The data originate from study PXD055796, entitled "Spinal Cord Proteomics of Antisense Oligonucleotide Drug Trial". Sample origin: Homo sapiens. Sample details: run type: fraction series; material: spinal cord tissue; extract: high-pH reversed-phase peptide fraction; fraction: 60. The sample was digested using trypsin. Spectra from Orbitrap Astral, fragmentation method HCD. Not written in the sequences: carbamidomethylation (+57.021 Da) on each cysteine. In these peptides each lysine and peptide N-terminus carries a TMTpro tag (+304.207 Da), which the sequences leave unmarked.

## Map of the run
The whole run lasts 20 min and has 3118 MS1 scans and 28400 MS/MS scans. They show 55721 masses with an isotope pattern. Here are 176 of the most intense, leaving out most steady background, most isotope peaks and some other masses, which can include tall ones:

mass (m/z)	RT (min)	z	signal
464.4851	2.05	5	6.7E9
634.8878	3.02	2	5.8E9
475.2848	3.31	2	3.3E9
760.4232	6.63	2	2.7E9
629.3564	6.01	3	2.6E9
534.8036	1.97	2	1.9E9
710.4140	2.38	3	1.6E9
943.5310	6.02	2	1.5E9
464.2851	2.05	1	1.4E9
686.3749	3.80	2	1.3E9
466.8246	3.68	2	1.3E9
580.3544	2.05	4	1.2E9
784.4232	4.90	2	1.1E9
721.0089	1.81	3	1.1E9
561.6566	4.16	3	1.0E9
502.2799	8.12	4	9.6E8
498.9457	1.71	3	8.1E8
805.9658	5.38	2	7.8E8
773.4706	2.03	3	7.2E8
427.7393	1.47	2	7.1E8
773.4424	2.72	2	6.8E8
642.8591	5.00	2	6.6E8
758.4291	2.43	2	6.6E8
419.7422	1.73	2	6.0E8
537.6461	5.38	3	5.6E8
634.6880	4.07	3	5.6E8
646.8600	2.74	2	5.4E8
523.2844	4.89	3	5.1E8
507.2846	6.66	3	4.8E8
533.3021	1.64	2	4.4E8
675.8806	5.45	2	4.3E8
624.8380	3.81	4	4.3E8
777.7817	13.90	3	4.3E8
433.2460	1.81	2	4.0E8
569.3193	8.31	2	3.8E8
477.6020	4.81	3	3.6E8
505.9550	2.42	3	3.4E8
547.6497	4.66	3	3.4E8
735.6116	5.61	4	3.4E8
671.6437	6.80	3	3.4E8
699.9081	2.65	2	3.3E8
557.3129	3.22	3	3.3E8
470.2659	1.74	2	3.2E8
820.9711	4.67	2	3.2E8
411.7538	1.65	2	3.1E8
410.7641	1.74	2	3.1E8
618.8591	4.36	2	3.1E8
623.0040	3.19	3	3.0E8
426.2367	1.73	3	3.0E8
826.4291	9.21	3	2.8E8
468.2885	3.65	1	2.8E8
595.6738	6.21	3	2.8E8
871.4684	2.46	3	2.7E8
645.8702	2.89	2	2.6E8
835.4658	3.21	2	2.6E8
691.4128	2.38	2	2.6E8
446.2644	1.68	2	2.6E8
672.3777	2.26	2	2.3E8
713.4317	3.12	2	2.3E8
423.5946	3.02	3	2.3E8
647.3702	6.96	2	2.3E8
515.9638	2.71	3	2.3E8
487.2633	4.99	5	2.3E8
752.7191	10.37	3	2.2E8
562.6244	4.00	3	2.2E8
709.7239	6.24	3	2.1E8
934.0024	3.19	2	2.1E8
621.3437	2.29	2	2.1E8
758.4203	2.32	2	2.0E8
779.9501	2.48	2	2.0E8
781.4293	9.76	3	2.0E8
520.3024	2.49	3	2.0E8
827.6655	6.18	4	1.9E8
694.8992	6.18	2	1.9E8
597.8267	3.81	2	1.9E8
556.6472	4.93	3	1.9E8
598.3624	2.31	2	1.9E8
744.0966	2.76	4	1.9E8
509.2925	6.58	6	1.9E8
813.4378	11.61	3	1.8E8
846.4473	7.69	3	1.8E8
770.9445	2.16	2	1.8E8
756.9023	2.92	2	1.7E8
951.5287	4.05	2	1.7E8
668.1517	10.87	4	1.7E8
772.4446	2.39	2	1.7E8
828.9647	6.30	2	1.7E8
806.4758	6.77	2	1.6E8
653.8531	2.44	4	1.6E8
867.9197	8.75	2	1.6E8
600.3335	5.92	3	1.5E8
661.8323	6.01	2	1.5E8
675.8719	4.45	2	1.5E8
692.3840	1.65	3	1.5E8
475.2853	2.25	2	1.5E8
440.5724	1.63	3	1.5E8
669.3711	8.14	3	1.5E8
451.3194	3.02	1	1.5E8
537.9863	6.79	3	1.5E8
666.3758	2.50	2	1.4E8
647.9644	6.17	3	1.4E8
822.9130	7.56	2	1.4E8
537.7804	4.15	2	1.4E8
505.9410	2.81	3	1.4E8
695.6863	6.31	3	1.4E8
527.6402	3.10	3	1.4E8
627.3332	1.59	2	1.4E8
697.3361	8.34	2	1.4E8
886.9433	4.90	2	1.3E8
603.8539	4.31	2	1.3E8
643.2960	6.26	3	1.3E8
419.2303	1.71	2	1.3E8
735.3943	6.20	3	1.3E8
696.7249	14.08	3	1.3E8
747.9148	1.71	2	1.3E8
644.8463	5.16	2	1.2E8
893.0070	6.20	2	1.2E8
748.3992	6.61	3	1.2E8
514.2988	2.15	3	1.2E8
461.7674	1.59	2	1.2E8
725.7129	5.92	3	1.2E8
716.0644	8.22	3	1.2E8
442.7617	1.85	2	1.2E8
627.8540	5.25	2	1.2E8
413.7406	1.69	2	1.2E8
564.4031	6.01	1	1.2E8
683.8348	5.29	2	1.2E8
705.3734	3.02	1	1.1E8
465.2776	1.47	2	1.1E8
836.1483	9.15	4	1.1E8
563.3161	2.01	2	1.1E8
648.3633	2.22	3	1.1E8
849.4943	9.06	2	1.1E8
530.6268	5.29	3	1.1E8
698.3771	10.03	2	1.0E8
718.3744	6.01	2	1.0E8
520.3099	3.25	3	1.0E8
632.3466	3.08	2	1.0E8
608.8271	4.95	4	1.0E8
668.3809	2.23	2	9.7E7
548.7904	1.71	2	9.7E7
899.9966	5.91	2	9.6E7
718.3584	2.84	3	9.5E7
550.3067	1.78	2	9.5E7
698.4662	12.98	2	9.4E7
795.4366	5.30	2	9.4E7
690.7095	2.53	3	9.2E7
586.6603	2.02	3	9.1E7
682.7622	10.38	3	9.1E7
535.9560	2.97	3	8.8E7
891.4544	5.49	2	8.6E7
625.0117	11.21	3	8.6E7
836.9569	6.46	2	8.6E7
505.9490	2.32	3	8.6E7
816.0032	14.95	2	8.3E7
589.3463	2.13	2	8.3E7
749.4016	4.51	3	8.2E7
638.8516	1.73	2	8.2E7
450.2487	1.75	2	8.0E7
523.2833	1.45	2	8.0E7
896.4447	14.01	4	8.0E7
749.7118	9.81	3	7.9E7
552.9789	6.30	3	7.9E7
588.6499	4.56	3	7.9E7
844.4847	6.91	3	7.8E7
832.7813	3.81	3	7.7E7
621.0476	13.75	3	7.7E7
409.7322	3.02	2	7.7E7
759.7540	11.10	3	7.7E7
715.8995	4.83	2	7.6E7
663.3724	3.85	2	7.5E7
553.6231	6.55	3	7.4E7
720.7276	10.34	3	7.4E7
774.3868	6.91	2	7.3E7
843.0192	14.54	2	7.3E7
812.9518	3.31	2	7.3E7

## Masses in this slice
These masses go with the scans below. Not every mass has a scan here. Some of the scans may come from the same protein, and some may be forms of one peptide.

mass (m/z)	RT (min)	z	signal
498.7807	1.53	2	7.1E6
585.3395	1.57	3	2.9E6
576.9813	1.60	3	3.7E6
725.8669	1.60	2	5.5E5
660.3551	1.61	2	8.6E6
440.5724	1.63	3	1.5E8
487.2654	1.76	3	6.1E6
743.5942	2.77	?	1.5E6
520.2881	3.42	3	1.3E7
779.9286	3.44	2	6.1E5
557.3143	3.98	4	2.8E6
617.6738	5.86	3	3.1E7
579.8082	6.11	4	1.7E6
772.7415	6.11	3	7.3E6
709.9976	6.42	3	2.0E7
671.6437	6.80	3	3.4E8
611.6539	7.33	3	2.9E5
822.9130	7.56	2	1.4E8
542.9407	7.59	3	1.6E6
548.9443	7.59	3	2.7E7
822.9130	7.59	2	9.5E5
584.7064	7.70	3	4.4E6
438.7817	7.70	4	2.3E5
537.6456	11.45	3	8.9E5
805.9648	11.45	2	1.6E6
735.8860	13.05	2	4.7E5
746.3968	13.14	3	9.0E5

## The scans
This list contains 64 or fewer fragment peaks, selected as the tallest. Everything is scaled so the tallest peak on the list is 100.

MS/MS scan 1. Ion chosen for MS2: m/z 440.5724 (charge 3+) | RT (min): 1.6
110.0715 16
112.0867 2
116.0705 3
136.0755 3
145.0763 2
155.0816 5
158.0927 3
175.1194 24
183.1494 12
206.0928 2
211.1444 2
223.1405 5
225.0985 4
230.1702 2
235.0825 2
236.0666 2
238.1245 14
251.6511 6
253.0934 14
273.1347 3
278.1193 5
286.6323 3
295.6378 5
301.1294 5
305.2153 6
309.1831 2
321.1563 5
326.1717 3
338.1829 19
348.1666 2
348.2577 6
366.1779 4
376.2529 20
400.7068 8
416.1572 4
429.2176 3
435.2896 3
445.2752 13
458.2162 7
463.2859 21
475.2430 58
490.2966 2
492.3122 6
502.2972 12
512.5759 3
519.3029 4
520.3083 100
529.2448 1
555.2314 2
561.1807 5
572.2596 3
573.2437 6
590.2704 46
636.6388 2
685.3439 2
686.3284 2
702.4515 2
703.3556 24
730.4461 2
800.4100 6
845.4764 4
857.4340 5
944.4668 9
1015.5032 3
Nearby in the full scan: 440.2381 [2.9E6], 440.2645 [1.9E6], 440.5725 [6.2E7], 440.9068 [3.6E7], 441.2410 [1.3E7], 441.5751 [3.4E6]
Candidate sequences:
  ASGPIDHYR 99%
Source protein: Tenascin-R (TNR, Q92752)
What each peak is:
110.07	imm H
112.09	imm R-17
136.08	imm Y
155.08	int GP
158.09	y1-17
175.12	y1
183.15	int PI-28
211.14	int PI
225.10	int DH-28
238.12	y3^2+
253.09	int DH
273.13	int HY-28
286.63	y4-18^2+
295.64	y4^2+
301.13	int HY
305.22	intact tag
321.16	y2-17
326.17	int PID
338.18	y2
348.26	a1
366.18	int IDH
376.25	b1
400.71	y6^2+
416.16	int DHY
429.22	y7^2+
435.29	a2
445.28	b2-18
458.22	y3-17
463.29	b2
475.24	y3
492.31	a3
502.30	b3-18
520.31	b3
529.24	int IDHY
572.26	y4-18
573.24	y4-17
590.27	y4
685.34	y5-18
686.33	y5-17
702.45	a5
703.36	y5
730.45	b5
800.41	y6
845.48	b6
857.43	y7
944.47	y8

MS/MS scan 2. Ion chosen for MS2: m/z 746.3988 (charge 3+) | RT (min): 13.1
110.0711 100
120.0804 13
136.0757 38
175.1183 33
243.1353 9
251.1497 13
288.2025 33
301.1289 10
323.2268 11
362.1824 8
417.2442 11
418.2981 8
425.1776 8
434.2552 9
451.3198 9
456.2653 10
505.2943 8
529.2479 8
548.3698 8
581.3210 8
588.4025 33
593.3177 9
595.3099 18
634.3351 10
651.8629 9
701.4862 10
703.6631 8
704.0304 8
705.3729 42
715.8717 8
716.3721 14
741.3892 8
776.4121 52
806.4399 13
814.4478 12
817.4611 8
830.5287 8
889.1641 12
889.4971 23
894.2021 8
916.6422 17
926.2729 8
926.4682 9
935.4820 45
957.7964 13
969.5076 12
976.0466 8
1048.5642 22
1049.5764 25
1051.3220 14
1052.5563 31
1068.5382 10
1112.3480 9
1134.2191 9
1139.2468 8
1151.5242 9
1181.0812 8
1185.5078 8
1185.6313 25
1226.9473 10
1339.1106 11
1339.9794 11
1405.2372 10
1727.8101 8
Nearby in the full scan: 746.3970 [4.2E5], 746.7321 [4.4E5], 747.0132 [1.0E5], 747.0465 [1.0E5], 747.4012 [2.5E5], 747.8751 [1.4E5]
Candidate sequences:
  EAEAAIYHLQ(deam)LFEELR 99%
Source protein: Pyruvate kinase PKM (PKM, P14618)
What each peak is:
110.07	imm H
120.08	imm F
136.08	imm Y
175.12	y1
243.14	int LQ(deam)
251.15	int HL
288.20	y2
301.13	int YH
417.24	y3
434.26	b1
505.29	b2
593.32	y9^2+
595.31	b8^2+
634.34	b3
705.37	b4
716.37	b10^2+
776.41	b5
806.44	y6
889.50	b6
935.48	y7
1048.56	y8
1049.58	y8 iso1
1052.56	b7
1185.63	y9

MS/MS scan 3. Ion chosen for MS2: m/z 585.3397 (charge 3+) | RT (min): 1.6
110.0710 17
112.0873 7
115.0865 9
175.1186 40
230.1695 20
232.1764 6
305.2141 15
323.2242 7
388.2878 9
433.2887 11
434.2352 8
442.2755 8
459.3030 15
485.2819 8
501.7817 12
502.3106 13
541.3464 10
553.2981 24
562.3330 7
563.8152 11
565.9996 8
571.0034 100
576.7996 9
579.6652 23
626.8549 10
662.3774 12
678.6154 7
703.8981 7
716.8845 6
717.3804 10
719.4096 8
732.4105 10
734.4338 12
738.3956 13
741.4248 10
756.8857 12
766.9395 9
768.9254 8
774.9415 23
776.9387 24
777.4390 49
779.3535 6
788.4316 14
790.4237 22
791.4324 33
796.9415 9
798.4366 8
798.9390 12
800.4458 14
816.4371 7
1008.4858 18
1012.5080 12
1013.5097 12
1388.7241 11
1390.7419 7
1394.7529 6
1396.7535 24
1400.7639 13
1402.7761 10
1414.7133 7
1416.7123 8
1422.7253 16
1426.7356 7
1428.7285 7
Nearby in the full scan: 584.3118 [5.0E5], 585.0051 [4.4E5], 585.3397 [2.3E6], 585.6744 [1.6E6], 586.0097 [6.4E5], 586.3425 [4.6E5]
Candidate sequences: unassigned

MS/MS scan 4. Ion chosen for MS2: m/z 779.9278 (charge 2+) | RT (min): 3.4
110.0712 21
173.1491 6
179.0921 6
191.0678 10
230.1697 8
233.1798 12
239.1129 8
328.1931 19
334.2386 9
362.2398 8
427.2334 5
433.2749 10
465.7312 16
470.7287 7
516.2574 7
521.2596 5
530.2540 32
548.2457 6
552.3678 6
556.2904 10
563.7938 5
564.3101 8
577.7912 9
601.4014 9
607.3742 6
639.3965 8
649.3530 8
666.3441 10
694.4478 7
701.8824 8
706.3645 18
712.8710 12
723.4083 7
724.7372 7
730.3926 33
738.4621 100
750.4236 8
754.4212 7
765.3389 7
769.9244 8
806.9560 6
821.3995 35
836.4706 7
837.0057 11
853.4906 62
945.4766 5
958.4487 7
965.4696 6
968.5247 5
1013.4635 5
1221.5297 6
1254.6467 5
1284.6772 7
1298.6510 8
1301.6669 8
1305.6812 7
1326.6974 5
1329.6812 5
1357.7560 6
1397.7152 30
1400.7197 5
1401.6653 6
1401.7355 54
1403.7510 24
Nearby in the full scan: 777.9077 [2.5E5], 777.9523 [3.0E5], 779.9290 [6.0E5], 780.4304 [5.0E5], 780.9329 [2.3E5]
Candidate sequences:
  GAGTDDHTLIRV 99%
Source protein: Annexin A5 (ANXA5, P08758)
What each peak is:
110.07	imm H
239.11	int HT
334.24	a1
362.24	b1
433.27	b2
470.73	b7-18^2+
521.26	b8-18^2+
530.25	b8^2+
563.79	y10^2+
577.79	b9-18^2+
601.40	y5
706.36	b5
712.87	b11-17^2+
738.46	y6
821.40	b6
836.47	y7-17
853.49	y7
958.45	b7
968.52	y8

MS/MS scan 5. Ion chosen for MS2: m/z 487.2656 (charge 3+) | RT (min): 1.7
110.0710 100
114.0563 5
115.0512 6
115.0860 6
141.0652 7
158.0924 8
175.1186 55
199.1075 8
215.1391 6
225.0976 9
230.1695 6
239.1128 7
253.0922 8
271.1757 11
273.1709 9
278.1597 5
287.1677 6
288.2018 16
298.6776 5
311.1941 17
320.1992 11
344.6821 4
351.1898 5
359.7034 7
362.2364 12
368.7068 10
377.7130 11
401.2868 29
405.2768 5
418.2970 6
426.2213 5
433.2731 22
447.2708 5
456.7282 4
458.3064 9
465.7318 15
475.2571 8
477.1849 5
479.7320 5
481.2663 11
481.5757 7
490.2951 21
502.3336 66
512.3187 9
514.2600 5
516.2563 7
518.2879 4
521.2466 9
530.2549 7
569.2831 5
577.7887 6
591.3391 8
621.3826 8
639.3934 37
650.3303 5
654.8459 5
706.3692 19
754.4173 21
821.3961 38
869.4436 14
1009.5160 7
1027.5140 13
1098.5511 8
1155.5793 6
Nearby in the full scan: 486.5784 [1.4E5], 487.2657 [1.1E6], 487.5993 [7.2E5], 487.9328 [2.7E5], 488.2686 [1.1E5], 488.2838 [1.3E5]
Against scan 4, the neutral mass is about 99.07 Da lighter. Shared peaks include scan 4's b1, b2, b5, b6 and b8^2+. Moved by the same mass, divided by the ion's charge: scan 4's y5 to 502.33 (y4 here), y6 to 639.39 (y5 here), y7 to 754.42 (y6 here), y8 to 869.44 (y7 here), y10^2+ to 514.26 (y9^2+ here).
Candidate sequences:
  GAGTDDHTLIR 99%
Source protein: Annexin A5 (ANXA5, P08758)
What each peak is:
110.07	imm H
158.09	y1-17
175.12	y1
215.14	int TL
225.10	int DH-28
239.11	int HT
253.09	int DH
271.18	y2-17
288.20	y2
311.19	y5-18^2+
320.20	y5^2+
362.24	b1
368.71	y6-18^2+
377.71	y6^2+
401.29	y3
405.28	a2
426.22	y7-18^2+
433.27	b2
479.73	b7^2+
481.27	precursor-18^3+
490.30	b3
502.33	y4
514.26	y9^2+
521.25	b8-18^2+
530.25	b8^2+
577.79	b9-18^2+
591.34	b4
621.38	y5-18
639.39	y5
706.37	b5
754.42	y6
821.40	b6
869.44	y7
1009.52	y9-18
1027.51	y9
1098.55	y10

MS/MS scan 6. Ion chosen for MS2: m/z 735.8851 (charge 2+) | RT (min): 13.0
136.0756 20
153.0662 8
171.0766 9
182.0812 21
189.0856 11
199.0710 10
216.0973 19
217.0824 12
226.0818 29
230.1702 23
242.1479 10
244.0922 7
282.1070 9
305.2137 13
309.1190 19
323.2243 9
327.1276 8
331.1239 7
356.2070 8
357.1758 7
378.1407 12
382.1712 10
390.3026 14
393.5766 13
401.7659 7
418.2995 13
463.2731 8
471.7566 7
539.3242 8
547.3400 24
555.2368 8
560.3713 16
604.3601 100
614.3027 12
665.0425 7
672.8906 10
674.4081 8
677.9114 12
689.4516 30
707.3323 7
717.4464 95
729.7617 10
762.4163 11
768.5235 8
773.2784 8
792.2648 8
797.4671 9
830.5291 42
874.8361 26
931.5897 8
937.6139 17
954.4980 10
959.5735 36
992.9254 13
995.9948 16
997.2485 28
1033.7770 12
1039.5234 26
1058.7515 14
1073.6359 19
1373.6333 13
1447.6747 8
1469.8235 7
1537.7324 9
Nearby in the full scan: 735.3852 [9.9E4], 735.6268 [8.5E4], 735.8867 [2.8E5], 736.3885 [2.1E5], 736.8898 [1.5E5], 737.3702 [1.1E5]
Candidate sequences:
  LEGLLENTDY 99%
Source protein: Tenascin-R (TNR, Q92752)
What each peak is:
136.08	imm Y
182.08	y1
305.21	intact tag
331.12	int NTD
357.18	int LEN
390.30	a1
418.30	b1
547.34	b2
604.36	b3
689.45	a4
717.45	b4
830.53	b5
959.57	b6

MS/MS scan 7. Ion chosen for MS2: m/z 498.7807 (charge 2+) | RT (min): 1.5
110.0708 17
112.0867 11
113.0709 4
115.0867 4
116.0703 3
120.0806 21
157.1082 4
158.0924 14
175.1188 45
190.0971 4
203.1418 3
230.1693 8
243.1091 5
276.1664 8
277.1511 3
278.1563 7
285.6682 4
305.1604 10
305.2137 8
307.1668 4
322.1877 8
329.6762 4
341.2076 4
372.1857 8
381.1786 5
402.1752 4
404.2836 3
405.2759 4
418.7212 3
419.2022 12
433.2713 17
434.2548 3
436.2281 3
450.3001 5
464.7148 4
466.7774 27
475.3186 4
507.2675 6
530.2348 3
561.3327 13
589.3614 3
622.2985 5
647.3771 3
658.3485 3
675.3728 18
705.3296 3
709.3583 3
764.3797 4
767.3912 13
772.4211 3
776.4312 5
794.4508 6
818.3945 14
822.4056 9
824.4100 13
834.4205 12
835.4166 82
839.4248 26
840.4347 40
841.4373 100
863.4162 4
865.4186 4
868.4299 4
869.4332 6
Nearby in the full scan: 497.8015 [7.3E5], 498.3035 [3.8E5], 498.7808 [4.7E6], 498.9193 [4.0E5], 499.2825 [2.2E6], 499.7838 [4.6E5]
Candidate sequences:
  GAGAFNR 50%
  GAGFANR 20%
Two adjacent residues could be the other way round.
What each peak is for the leading candidate:
112.09	imm R-17
120.08	imm F
157.11	y1-18
158.09	y1-17
175.12	y1
305.21	intact tag
405.28	a2
419.20	y3-17
433.27	b2
436.23	y3
507.27	y4
561.33	b4

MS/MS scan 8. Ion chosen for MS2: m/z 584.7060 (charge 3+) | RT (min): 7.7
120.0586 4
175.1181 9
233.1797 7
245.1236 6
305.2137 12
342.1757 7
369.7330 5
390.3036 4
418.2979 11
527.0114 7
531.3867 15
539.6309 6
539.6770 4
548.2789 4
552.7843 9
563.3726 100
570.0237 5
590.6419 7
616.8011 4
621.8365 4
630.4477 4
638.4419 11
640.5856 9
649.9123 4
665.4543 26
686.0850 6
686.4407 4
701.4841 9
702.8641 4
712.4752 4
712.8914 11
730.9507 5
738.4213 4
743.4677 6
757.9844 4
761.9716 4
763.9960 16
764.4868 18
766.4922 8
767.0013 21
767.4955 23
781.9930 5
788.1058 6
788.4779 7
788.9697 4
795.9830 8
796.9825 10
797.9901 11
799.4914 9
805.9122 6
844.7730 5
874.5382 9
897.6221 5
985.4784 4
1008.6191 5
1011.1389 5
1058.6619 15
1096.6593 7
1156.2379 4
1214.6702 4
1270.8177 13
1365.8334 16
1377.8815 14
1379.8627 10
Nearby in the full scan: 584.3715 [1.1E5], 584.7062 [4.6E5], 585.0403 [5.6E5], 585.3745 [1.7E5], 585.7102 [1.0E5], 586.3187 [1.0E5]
Candidate sequences:
  LIVALM(ox)KPSR 90%
Source protein: Annexin A5 (ANXA5, P08758)
What each peak is:
175.12	y1
245.12	y2-17
305.21	intact tag
342.18	y3-17
390.30	a1
418.30	b1
563.37	precursor-64^3+
630.45	b3
701.48	b4
874.54	y5-64
1058.66	y7-64
1270.82	y9-64

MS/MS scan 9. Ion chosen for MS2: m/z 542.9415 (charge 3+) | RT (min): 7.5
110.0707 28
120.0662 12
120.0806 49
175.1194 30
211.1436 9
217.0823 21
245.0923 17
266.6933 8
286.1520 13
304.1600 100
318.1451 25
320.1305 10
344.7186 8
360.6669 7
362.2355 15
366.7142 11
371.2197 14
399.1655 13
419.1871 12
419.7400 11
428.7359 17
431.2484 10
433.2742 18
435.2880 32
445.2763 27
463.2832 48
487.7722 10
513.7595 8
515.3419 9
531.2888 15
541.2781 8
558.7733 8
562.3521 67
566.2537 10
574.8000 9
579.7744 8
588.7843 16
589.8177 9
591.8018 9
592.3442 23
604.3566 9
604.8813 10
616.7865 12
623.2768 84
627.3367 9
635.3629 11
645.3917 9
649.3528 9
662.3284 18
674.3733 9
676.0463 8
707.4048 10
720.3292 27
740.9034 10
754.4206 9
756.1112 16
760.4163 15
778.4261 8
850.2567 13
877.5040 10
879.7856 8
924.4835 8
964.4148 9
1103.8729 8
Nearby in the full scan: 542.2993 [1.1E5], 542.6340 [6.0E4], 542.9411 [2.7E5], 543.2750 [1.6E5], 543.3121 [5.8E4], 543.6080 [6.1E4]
Candidate sequences:
  GTVTD(-h2o)FPGFDER 45%
  GTVT(-h2o)DFPGFDER 30%
Same sequence; the site is what is uncertain.
Source protein: Annexin A5 (ANXA5, P08758), if the peptide is right
What each peak is for the leading candidate:
120.08	imm F
175.12	y1
245.09	int D(-h2o)F
286.15	y2-18
304.16	y2
360.67	y6^2+
362.24	b1
399.17	int D(-h2o)FPG
419.19	y3
435.29	a2
445.28	b2-18
463.28	b2
562.35	b3
566.25	y4
623.28	y5
645.39	b4-18
720.33	y6
760.42	b5
964.41	y8

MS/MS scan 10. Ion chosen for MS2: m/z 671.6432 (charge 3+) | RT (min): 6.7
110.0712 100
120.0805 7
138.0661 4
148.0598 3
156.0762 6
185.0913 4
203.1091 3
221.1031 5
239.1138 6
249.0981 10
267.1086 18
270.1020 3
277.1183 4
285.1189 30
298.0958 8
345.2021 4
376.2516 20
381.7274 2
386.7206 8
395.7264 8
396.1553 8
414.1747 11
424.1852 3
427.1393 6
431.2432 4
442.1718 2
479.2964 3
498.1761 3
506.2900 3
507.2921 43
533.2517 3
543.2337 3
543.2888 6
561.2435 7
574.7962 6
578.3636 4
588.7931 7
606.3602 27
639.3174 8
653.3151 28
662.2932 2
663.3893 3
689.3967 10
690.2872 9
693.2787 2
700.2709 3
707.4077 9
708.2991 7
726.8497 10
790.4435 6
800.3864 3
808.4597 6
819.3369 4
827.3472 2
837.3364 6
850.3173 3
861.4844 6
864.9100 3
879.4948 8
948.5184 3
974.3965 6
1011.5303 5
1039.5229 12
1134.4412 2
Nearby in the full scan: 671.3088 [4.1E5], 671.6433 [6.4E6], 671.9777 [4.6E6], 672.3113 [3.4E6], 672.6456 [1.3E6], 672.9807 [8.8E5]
Candidate sequences:
  AMVTTACHEFFEHE 99%
Source protein: Protein S100-B (S100B, P04271)
What each peak is:
110.07	imm H
120.08	imm F
148.06	y1
267.11	y2-18
270.10	int CH-28
277.12	int EF
285.12	y2
298.10	int CH
376.25	b1
396.16	y3-18
414.17	int HEF
424.19	int EFF
427.14	int CHE
479.30	a2
498.18	int ACHE
507.29	b2
561.24	int HEFF
578.36	a3
588.79	b8^2+
606.36	b3
653.32	b9^2+
689.40	b4-18
690.29	y5-18
707.41	b4
708.30	y5
726.85	b10^2+
790.44	b5-18
800.39	b11^2+
808.46	b5
819.34	y13^2+
837.34	y6
861.48	b6-18
864.91	b12^2+
879.49	b6
974.40	y7
1011.53	a7
1039.52	b7
1134.44	y8

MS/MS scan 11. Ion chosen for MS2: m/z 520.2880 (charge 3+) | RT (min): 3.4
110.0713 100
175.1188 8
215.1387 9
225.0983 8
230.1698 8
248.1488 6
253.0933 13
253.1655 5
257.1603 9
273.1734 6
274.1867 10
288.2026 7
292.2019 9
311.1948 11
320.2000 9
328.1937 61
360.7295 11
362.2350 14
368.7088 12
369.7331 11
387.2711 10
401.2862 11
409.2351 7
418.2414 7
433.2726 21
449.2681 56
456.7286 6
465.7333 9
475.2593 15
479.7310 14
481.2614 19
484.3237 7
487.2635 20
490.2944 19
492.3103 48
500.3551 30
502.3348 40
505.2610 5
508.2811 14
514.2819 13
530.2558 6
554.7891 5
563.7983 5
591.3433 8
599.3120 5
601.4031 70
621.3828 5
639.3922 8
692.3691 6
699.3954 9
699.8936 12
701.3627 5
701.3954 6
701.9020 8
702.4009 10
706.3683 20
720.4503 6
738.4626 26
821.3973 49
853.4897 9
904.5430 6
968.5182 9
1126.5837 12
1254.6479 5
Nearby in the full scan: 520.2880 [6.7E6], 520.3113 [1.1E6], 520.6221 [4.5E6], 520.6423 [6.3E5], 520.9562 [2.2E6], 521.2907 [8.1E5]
The same neutral mass as scan 4, in a different charge state and at about the same time. The peaks in common include that scan's b5, b6, b8^2+, y5, y6, y7, y8 and y10^2+.
Candidate sequences:
  GAGTDDHTLIRV 99%
Source protein: Annexin A5 (ANXA5, P08758)
What each peak is:
110.07	imm H
215.14	int TL
225.10	int DH-28
253.09	int DH
257.16	y2-17
274.19	y2
292.20	y5-18^2+
360.73	y6-18^2+
362.24	b1
369.73	y6^2+
387.27	y3
418.24	y7-18^2+
433.27	b2
479.73	b7^2+
484.32	int TLIR
490.29	b3
500.36	y4
514.28	precursor-18^3+
530.26	b8^2+
554.79	y10-18^2+
563.80	y10^2+
591.34	b4
599.31	y11^2+
601.40	y5
706.37	b5
720.45	y6-18
738.46	y6
821.40	b6
853.49	y7
968.52	y8
1126.58	y10

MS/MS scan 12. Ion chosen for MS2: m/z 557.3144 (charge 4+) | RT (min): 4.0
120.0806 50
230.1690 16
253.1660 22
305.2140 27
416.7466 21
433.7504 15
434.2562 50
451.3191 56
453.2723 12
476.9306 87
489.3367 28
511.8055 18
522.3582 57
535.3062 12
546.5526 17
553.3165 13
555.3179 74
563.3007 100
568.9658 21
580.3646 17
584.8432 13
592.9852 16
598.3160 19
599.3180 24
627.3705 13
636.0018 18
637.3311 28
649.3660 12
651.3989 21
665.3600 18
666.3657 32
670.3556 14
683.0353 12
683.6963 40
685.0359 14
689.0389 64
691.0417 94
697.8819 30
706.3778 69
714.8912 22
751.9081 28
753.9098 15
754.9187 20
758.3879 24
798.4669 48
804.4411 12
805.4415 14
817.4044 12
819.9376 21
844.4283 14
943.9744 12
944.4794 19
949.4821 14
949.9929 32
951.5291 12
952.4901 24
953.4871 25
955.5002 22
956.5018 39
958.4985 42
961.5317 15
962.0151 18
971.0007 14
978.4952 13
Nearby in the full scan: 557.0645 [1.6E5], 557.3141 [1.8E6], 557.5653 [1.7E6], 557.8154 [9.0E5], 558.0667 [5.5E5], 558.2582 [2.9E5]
Candidate sequences:
  EELRPVREDFEAK 99%
Source protein: Bridging integrator 3 (BIN3, Q9NQY0)
What each peak is:
120.08	imm F
253.17	y2-17^2+
305.21	intact tag
416.75	b4^2+
434.26	b1
451.32	y1
476.93	b9^3+
522.36	y2
535.31	a2
555.32	y11^3+
563.30	b2
568.97	b11^3+
651.40	y3
697.88	y9^2+
706.38	b9-17^2+
714.89	b9^2+
798.47	y4
844.43	b11-17^2+

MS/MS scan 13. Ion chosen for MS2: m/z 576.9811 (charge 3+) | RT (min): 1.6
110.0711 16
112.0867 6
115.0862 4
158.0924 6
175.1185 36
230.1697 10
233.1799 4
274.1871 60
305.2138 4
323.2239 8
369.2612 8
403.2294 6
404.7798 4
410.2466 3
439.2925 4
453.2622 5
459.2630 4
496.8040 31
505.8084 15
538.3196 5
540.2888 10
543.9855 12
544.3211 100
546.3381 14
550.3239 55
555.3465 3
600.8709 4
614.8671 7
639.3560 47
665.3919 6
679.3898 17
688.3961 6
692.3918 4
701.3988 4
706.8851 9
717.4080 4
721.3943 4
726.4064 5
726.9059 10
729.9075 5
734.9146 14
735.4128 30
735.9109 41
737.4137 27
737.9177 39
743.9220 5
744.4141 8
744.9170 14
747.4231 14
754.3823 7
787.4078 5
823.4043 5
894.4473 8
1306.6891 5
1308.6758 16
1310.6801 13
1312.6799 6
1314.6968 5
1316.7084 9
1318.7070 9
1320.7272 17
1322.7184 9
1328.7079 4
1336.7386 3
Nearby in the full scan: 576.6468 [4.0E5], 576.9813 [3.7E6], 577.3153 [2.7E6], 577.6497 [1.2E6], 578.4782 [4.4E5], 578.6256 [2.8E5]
Candidate sequences:
  KAS(ph)DVHEVR 99%
Source protein: Pyruvate kinase PKM (PKM, P14618)
What each peak is:
110.07	imm H
112.09	imm R-17
158.09	y1-17
175.12	y1
274.19	y2
305.21	intact tag
369.26	b1^2+
403.23	y3
404.78	b2^2+
439.29	b3-98^2+
496.80	b4-98^2+
540.29	y4
544.32	precursor-98^3+
546.34	b5-98^2+
614.87	b6-98^2+
639.36	y5
679.39	b7-98^2+
754.38	y6
823.40	y7-98
894.45	y8-98

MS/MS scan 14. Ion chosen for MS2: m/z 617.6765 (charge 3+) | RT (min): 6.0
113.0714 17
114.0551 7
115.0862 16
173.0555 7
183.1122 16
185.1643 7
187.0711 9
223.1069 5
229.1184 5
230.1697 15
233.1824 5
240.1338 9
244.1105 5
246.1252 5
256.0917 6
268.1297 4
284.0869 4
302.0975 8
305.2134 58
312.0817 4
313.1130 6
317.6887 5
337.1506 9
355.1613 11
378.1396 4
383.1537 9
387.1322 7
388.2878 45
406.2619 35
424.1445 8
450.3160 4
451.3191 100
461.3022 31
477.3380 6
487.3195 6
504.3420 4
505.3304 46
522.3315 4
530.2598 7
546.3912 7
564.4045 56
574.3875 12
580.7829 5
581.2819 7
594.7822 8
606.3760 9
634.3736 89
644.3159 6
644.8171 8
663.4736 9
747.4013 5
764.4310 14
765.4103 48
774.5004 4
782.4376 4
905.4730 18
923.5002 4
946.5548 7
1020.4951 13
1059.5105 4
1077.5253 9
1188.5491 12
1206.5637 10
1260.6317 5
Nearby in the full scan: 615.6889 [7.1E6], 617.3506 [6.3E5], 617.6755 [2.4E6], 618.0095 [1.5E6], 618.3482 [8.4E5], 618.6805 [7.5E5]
Candidate sequences:
  TFLS(ph)PEEVLK 55%
  PVS(ph)DYLEVIK 15%
More than one sequence is compatible with the scan.
Source protein: Dynein axonemal heavy chain 17 (DNAH17, Q9UFH2), if the peptide is right
What each peak is for the leading candidate:
305.21	intact tag
378.14	int LS(ph)P
406.26	b1
451.32	y1
546.39	y2-18
564.40	y2
663.47	y3
774.50	y4-18
1059.51	b6
1188.55	b7

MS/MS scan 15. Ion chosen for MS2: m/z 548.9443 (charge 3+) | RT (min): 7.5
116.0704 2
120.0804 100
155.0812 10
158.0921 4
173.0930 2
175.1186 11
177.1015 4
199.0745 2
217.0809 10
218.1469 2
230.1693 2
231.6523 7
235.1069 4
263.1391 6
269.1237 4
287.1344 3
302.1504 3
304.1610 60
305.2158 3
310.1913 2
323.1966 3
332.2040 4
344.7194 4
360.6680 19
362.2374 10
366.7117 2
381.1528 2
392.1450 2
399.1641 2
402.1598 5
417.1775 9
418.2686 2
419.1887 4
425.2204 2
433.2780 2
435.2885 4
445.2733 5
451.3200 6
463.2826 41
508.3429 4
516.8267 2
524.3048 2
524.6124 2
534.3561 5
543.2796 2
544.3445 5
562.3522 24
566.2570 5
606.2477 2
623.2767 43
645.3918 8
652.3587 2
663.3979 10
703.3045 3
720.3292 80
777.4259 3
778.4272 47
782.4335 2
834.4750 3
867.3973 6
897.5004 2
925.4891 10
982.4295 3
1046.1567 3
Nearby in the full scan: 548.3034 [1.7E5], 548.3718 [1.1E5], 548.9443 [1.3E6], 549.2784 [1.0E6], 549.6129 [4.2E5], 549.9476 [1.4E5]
Candidate sequences:
  GTVTDFPGFDER 99%
Source protein: Annexin A5 (ANXA5, P08758)
What each peak is:
120.08	imm F
155.08	int PG
158.09	y1-17
175.12	y1
217.08	int TD
287.13	y2-17
302.15	int FPG
304.16	y2
305.22	intact tag
360.67	y6^2+
362.24	b1
392.15	int FDE
402.16	y3-17
417.18	int DFPG
419.19	y3
435.29	a2
445.27	b2-18
463.28	b2
534.36	a3
544.34	b3-18
562.35	b3
566.26	y4
606.25	y5-17
623.28	y5
645.39	b4-18
663.40	b4
703.30	y6-17
720.33	y6
778.43	b5
867.40	y7
897.50	a6
925.49	b6
982.43	y8

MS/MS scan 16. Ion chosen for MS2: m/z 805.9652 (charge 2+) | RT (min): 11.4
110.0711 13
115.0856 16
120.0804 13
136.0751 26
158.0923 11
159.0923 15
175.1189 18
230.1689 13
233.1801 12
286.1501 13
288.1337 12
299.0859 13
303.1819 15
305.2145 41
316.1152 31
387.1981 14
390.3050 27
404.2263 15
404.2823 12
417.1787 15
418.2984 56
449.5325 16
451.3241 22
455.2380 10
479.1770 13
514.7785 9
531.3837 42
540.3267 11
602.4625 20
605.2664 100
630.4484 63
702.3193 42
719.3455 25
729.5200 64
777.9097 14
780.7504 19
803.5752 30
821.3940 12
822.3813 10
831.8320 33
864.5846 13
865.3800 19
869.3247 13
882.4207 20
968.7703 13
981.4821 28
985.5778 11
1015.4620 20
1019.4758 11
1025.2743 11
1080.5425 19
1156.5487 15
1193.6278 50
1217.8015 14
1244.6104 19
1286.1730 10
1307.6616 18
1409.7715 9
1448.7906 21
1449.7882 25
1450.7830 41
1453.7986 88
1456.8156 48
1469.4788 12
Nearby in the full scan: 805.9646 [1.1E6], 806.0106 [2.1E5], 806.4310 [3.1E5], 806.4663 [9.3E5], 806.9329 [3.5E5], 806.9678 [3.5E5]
Candidate sequences:
  LLVHQRM(ox)HTR 90%
Source protein: Zinc finger protein 268 (ZNF268, Q14587)
What each peak is:
110.07	imm H
158.09	y1-17
175.12	y1
305.21	intact tag
390.31	a1
418.30	b1
531.38	b2
602.46	a3
630.45	b3
981.48	y7
1080.54	y8
1193.63	y9

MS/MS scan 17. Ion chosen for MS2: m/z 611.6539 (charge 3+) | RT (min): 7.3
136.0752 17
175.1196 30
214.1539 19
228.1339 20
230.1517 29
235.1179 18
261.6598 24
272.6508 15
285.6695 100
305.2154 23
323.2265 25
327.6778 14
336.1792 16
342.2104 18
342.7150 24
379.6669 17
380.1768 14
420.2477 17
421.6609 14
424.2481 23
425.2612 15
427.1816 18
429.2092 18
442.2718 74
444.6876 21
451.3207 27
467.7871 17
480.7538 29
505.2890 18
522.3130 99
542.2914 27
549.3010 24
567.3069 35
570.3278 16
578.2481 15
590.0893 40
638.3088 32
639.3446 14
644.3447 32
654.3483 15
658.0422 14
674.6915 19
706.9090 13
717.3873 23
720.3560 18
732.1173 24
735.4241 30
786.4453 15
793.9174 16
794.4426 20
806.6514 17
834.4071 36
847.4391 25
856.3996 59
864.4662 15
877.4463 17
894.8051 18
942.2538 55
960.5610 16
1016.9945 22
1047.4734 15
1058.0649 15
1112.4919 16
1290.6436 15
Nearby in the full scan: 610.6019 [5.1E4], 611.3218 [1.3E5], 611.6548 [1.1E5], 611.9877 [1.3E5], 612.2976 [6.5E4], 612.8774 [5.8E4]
Candidate sequences:
  DFSSDLENVPHLR 99%
Source protein: Prolargin (PRELP, P51888)
What each peak is:
175.12	y1
261.66	y4^2+
305.22	intact tag
425.26	y3
505.29	y4-17
522.31	y4
549.30	b2-18
567.31	b2
735.42	y6
847.44	y7-17
856.40	b5
864.47	y7

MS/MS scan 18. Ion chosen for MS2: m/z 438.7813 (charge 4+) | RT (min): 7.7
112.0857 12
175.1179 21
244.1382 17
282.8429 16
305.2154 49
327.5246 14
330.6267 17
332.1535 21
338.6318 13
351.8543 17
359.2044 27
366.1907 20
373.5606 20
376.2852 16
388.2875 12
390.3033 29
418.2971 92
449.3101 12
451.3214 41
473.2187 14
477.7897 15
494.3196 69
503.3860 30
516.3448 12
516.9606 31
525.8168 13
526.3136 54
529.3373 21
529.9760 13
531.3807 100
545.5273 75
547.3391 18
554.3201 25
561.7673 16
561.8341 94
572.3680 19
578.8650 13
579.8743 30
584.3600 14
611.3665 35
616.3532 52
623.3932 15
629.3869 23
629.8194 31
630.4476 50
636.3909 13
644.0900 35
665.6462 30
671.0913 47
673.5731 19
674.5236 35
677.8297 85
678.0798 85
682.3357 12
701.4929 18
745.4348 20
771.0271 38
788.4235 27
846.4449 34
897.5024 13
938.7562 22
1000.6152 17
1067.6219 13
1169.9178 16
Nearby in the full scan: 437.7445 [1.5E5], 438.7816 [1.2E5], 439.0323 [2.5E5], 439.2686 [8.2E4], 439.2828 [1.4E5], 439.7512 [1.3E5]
Same neutral mass as scan 8, at another charge and at about the same time. Shared peaks include that scan's b1, b3, b4 and y1.
Candidate sequences:
  LIVALM(ox)KPSR 99%
Source protein: Annexin A5 (ANXA5, P08758)
What each peak is:
112.09	imm R-17
175.12	y1
244.14	y2-18
305.22	intact tag
359.20	y3
390.30	a1
418.30	b1
503.39	a2
526.31	y6^2+
531.38	b2
561.83	y7^2+
611.37	y8^2+
630.45	b3
701.49	b4

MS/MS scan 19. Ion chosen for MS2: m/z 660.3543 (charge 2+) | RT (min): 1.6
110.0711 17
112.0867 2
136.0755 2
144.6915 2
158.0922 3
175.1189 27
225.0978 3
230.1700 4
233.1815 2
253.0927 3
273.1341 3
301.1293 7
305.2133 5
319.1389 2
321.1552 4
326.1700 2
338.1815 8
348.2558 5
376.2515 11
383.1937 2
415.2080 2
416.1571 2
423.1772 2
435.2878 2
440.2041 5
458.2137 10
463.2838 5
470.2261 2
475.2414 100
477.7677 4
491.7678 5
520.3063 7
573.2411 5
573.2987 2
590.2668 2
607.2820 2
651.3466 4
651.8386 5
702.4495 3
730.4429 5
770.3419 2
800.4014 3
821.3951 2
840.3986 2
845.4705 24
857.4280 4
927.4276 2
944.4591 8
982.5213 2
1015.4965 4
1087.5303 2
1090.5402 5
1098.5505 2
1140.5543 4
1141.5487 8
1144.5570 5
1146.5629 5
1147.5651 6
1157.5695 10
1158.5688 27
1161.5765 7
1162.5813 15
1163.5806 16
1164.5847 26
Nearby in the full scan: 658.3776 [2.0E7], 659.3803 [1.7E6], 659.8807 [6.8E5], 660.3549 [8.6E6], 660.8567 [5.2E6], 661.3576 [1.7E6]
The same neutral mass as scan 1, in a different charge state and at about the same time. Recurring here: scan 1's b6, y1, y2, y3, y4, y6, y7 and y8.
Candidate sequences:
  ASGPIDHYR 99%
Source protein: Tenascin-R (TNR, Q92752)
What each peak is:
110.07	imm H
112.09	imm R-17
136.08	imm Y
158.09	y1-17
175.12	y1
225.10	int DH-28
253.09	int DH
273.13	int HY-28
301.13	int HY
305.21	intact tag
321.16	y2-17
326.17	int PID
338.18	y2
348.26	a1
376.25	b1
383.19	int GPID
416.16	int DHY
435.29	a2
458.21	y3-17
463.28	b2
475.24	y3
491.77	b7^2+
520.31	b3
573.24	y4-17
573.30	b8^2+
590.27	y4
651.35	precursor-18^2+
651.84	precursor-17^2+
702.45	a5
730.44	b5
800.40	y6
840.40	y7-17
845.47	b6
857.43	y7
927.43	y8-17
944.46	y8
982.52	b7

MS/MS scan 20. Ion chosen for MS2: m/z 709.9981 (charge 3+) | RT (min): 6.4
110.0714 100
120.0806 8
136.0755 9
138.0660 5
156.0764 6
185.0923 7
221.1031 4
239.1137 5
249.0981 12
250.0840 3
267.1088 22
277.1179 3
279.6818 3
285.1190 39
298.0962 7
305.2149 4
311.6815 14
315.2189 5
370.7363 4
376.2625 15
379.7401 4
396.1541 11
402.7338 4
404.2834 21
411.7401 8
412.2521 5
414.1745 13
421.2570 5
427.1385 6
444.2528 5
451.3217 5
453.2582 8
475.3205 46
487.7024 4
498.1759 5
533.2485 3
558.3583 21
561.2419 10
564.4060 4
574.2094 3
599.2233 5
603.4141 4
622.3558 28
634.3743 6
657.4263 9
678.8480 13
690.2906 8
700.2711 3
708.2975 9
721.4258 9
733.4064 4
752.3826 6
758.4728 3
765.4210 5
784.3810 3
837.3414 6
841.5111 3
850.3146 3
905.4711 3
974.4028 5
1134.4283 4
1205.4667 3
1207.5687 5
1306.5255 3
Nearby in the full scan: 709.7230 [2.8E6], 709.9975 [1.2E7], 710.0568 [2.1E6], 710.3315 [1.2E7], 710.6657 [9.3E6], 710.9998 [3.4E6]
Against scan 10, this peptide measures about 115.06 Da heavier. Shared peaks include scan 10's y2, y5, y6, y7 and y8. Moved by the same mass, divided by the ion's charge: that scan's b2 to 622.36 (b3 here), b3 to 721.43 (b4 here), b10^2+ to 784.38 (b11^2+ here).
Candidate sequences:
  VAM(ox)VTTACHEFFEHE 99%
Source protein: Protein S100-B (S100B, P04271)
What each peak is:
110.07	imm H
120.08	imm F
267.11	y2-18
277.12	int EF
285.12	y2
298.10	int CH
305.21	intact tag
396.15	y3-18
404.28	b1
414.17	int HEF
427.14	int CHE
475.32	b2
487.70	y7^2+
498.18	int ACHE
558.36	b3-64
561.24	int HEFF
574.21	int CHEF
622.36	b3
657.43	b4-64
690.29	y5-18
708.30	y5
721.43	b4
758.47	b5-64
784.38	b11^2+
837.34	y6
974.40	y7
1134.43	y8
1205.47	y9
1306.53	y10

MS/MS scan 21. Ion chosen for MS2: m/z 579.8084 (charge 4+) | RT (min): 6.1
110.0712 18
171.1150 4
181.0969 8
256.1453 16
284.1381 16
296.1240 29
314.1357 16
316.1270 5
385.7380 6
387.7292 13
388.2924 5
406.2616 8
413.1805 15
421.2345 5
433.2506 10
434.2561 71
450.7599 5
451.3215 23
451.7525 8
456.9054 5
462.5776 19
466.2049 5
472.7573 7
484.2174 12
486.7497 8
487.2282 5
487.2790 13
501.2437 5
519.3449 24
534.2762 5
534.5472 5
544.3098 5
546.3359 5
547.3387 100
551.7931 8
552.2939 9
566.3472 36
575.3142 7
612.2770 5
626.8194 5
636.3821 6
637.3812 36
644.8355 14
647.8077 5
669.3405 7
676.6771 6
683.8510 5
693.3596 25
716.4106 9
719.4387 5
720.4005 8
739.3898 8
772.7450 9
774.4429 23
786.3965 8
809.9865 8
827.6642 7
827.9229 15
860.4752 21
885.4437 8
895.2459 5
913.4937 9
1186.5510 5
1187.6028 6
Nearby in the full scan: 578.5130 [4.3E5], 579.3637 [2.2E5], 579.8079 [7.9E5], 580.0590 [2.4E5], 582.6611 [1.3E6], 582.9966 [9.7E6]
Candidate sequences:
  EIPTDAPWEAQHADK 99%
Source protein: Amine oxidase [flavin-containing] A (MAOA, P21397)
What each peak is:
110.07	imm H
256.15	int PW-28
284.14	int PW
296.12	int PTD-18
314.14	int PTD
316.13	int WE
387.73	y4^2+
406.26	a1
413.18	int PWE
434.26	b1
451.32	y1
451.75	y5^2+
462.58	y9^3+
466.20	int EAQH
484.22	int APWE
487.28	y6^2+
519.34	a2
547.34	b2
551.79	y7^2+
552.29	y7^2+ iso1
566.35	y2
575.31	precursor-18^4+
612.28	int PWEAQ
637.38	y3
644.84	y8^2+
693.36	y9^2+
772.75	precursor^3+
774.44	y4
786.40	y11^2+
827.92	y12-18^2+
860.48	b5
885.44	y13^2+
913.49	b6-18

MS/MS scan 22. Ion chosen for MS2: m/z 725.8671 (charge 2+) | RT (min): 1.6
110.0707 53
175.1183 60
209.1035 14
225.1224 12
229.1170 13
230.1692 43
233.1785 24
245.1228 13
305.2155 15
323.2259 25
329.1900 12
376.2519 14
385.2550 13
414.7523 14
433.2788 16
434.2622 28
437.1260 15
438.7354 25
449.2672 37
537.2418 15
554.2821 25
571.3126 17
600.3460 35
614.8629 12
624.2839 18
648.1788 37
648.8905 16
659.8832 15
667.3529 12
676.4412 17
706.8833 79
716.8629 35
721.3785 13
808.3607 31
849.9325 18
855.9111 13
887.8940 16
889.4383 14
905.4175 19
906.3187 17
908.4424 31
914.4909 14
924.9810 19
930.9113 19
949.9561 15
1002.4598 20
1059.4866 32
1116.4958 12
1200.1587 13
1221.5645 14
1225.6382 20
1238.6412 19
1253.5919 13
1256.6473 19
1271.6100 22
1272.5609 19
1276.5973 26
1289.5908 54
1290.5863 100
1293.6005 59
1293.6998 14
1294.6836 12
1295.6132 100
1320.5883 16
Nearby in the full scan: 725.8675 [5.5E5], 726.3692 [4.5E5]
Candidate sequences:
  SGPPPSSGMSSR 99%
Source protein: RNA-binding protein 12 (RBM12, Q9NTZ6)
What each peak is:
175.12	y1
245.12	y2-17
305.22	intact tag
449.27	b2
537.24	y5
624.28	y6
716.86	precursor-18^2+
808.36	y8
905.42	y9
914.49	b7
1002.46	y10
1059.49	y11
1276.60	b11

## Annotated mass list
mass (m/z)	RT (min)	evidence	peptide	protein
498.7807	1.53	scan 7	GAGAFNR (uncertain)	-
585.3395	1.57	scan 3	unknown	-
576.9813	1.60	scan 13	KAS(ph)DVHEVR	PKM
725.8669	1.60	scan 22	SGPPPSSGMSSR	RBM12
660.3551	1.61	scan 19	ASGPIDHYR	TNR
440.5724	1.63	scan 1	ASGPIDHYR	TNR
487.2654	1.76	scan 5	GAGTDDHTLIR	ANXA5
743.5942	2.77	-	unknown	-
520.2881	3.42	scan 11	GAGTDDHTLIRV	ANXA5
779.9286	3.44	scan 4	GAGTDDHTLIRV	ANXA5
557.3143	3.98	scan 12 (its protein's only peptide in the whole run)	EELRPVREDFEAK	BIN3 (rests on one peptide)
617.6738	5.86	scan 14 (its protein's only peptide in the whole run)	TFLS(ph)PEEVLK (uncertain)	DNAH17, if the peptide is right (rests on one peptide)
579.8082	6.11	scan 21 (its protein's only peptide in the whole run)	EIPTDAPWEAQHADK	MAOA (rests on one peptide)
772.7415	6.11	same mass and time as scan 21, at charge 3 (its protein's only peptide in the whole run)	EIPTDAPWEAQHADK	MAOA (rests on one peptide)
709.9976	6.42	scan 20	VAM(ox)VTTACHEFFEHE	S100B
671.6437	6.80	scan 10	AMVTTACHEFFEHE	S100B
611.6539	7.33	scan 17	DFSSDLENVPHLR	PRELP
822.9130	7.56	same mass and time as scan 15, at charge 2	GTVTDFPGFDER	ANXA5
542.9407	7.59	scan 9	GTVTD(-h2o)FPGFDER (only a guess)	ANXA5, if the peptide is right
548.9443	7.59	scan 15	GTVTDFPGFDER	ANXA5
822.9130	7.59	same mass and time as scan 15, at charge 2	GTVTDFPGFDER	ANXA5
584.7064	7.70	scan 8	LIVALM(ox)KPSR	ANXA5
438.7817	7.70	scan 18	LIVALM(ox)KPSR	ANXA5
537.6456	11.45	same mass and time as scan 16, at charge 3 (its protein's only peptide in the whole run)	LLVHQRM(ox)HTR	ZNF268 (rests on one peptide)
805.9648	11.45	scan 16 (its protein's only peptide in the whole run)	LLVHQRM(ox)HTR	ZNF268 (rests on one peptide)
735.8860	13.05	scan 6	LEGLLENTDY	TNR
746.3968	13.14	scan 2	EAEAAIYHLQ(deam)LFEELR	PKM

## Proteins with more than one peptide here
- Scans 1, 6 and 19: 2 peptides of Tenascin-R (TNR, Q92752). These scans cover residues 709-717 and 1096-1105 of its 1358 residues.
- Scans 2 and 13: 2 peptides of Pyruvate kinase PKM (PKM, P14618). These scans cover residues 247-255 and 384-399 of its 531 residues.
- Scans 4, 5, 8, 11, 15 and 18: 4 peptides of Annexin A5 (ANXA5, P08758). These scans cover residues 7-18, 80-89 and 261-272 of its 320 residues. Scan 9 may belong here too.
- Scans 10 and 20: 2 peptides of Protein S100-B (S100B, P04271). These scans cover residues 78-92 of its 92 residues.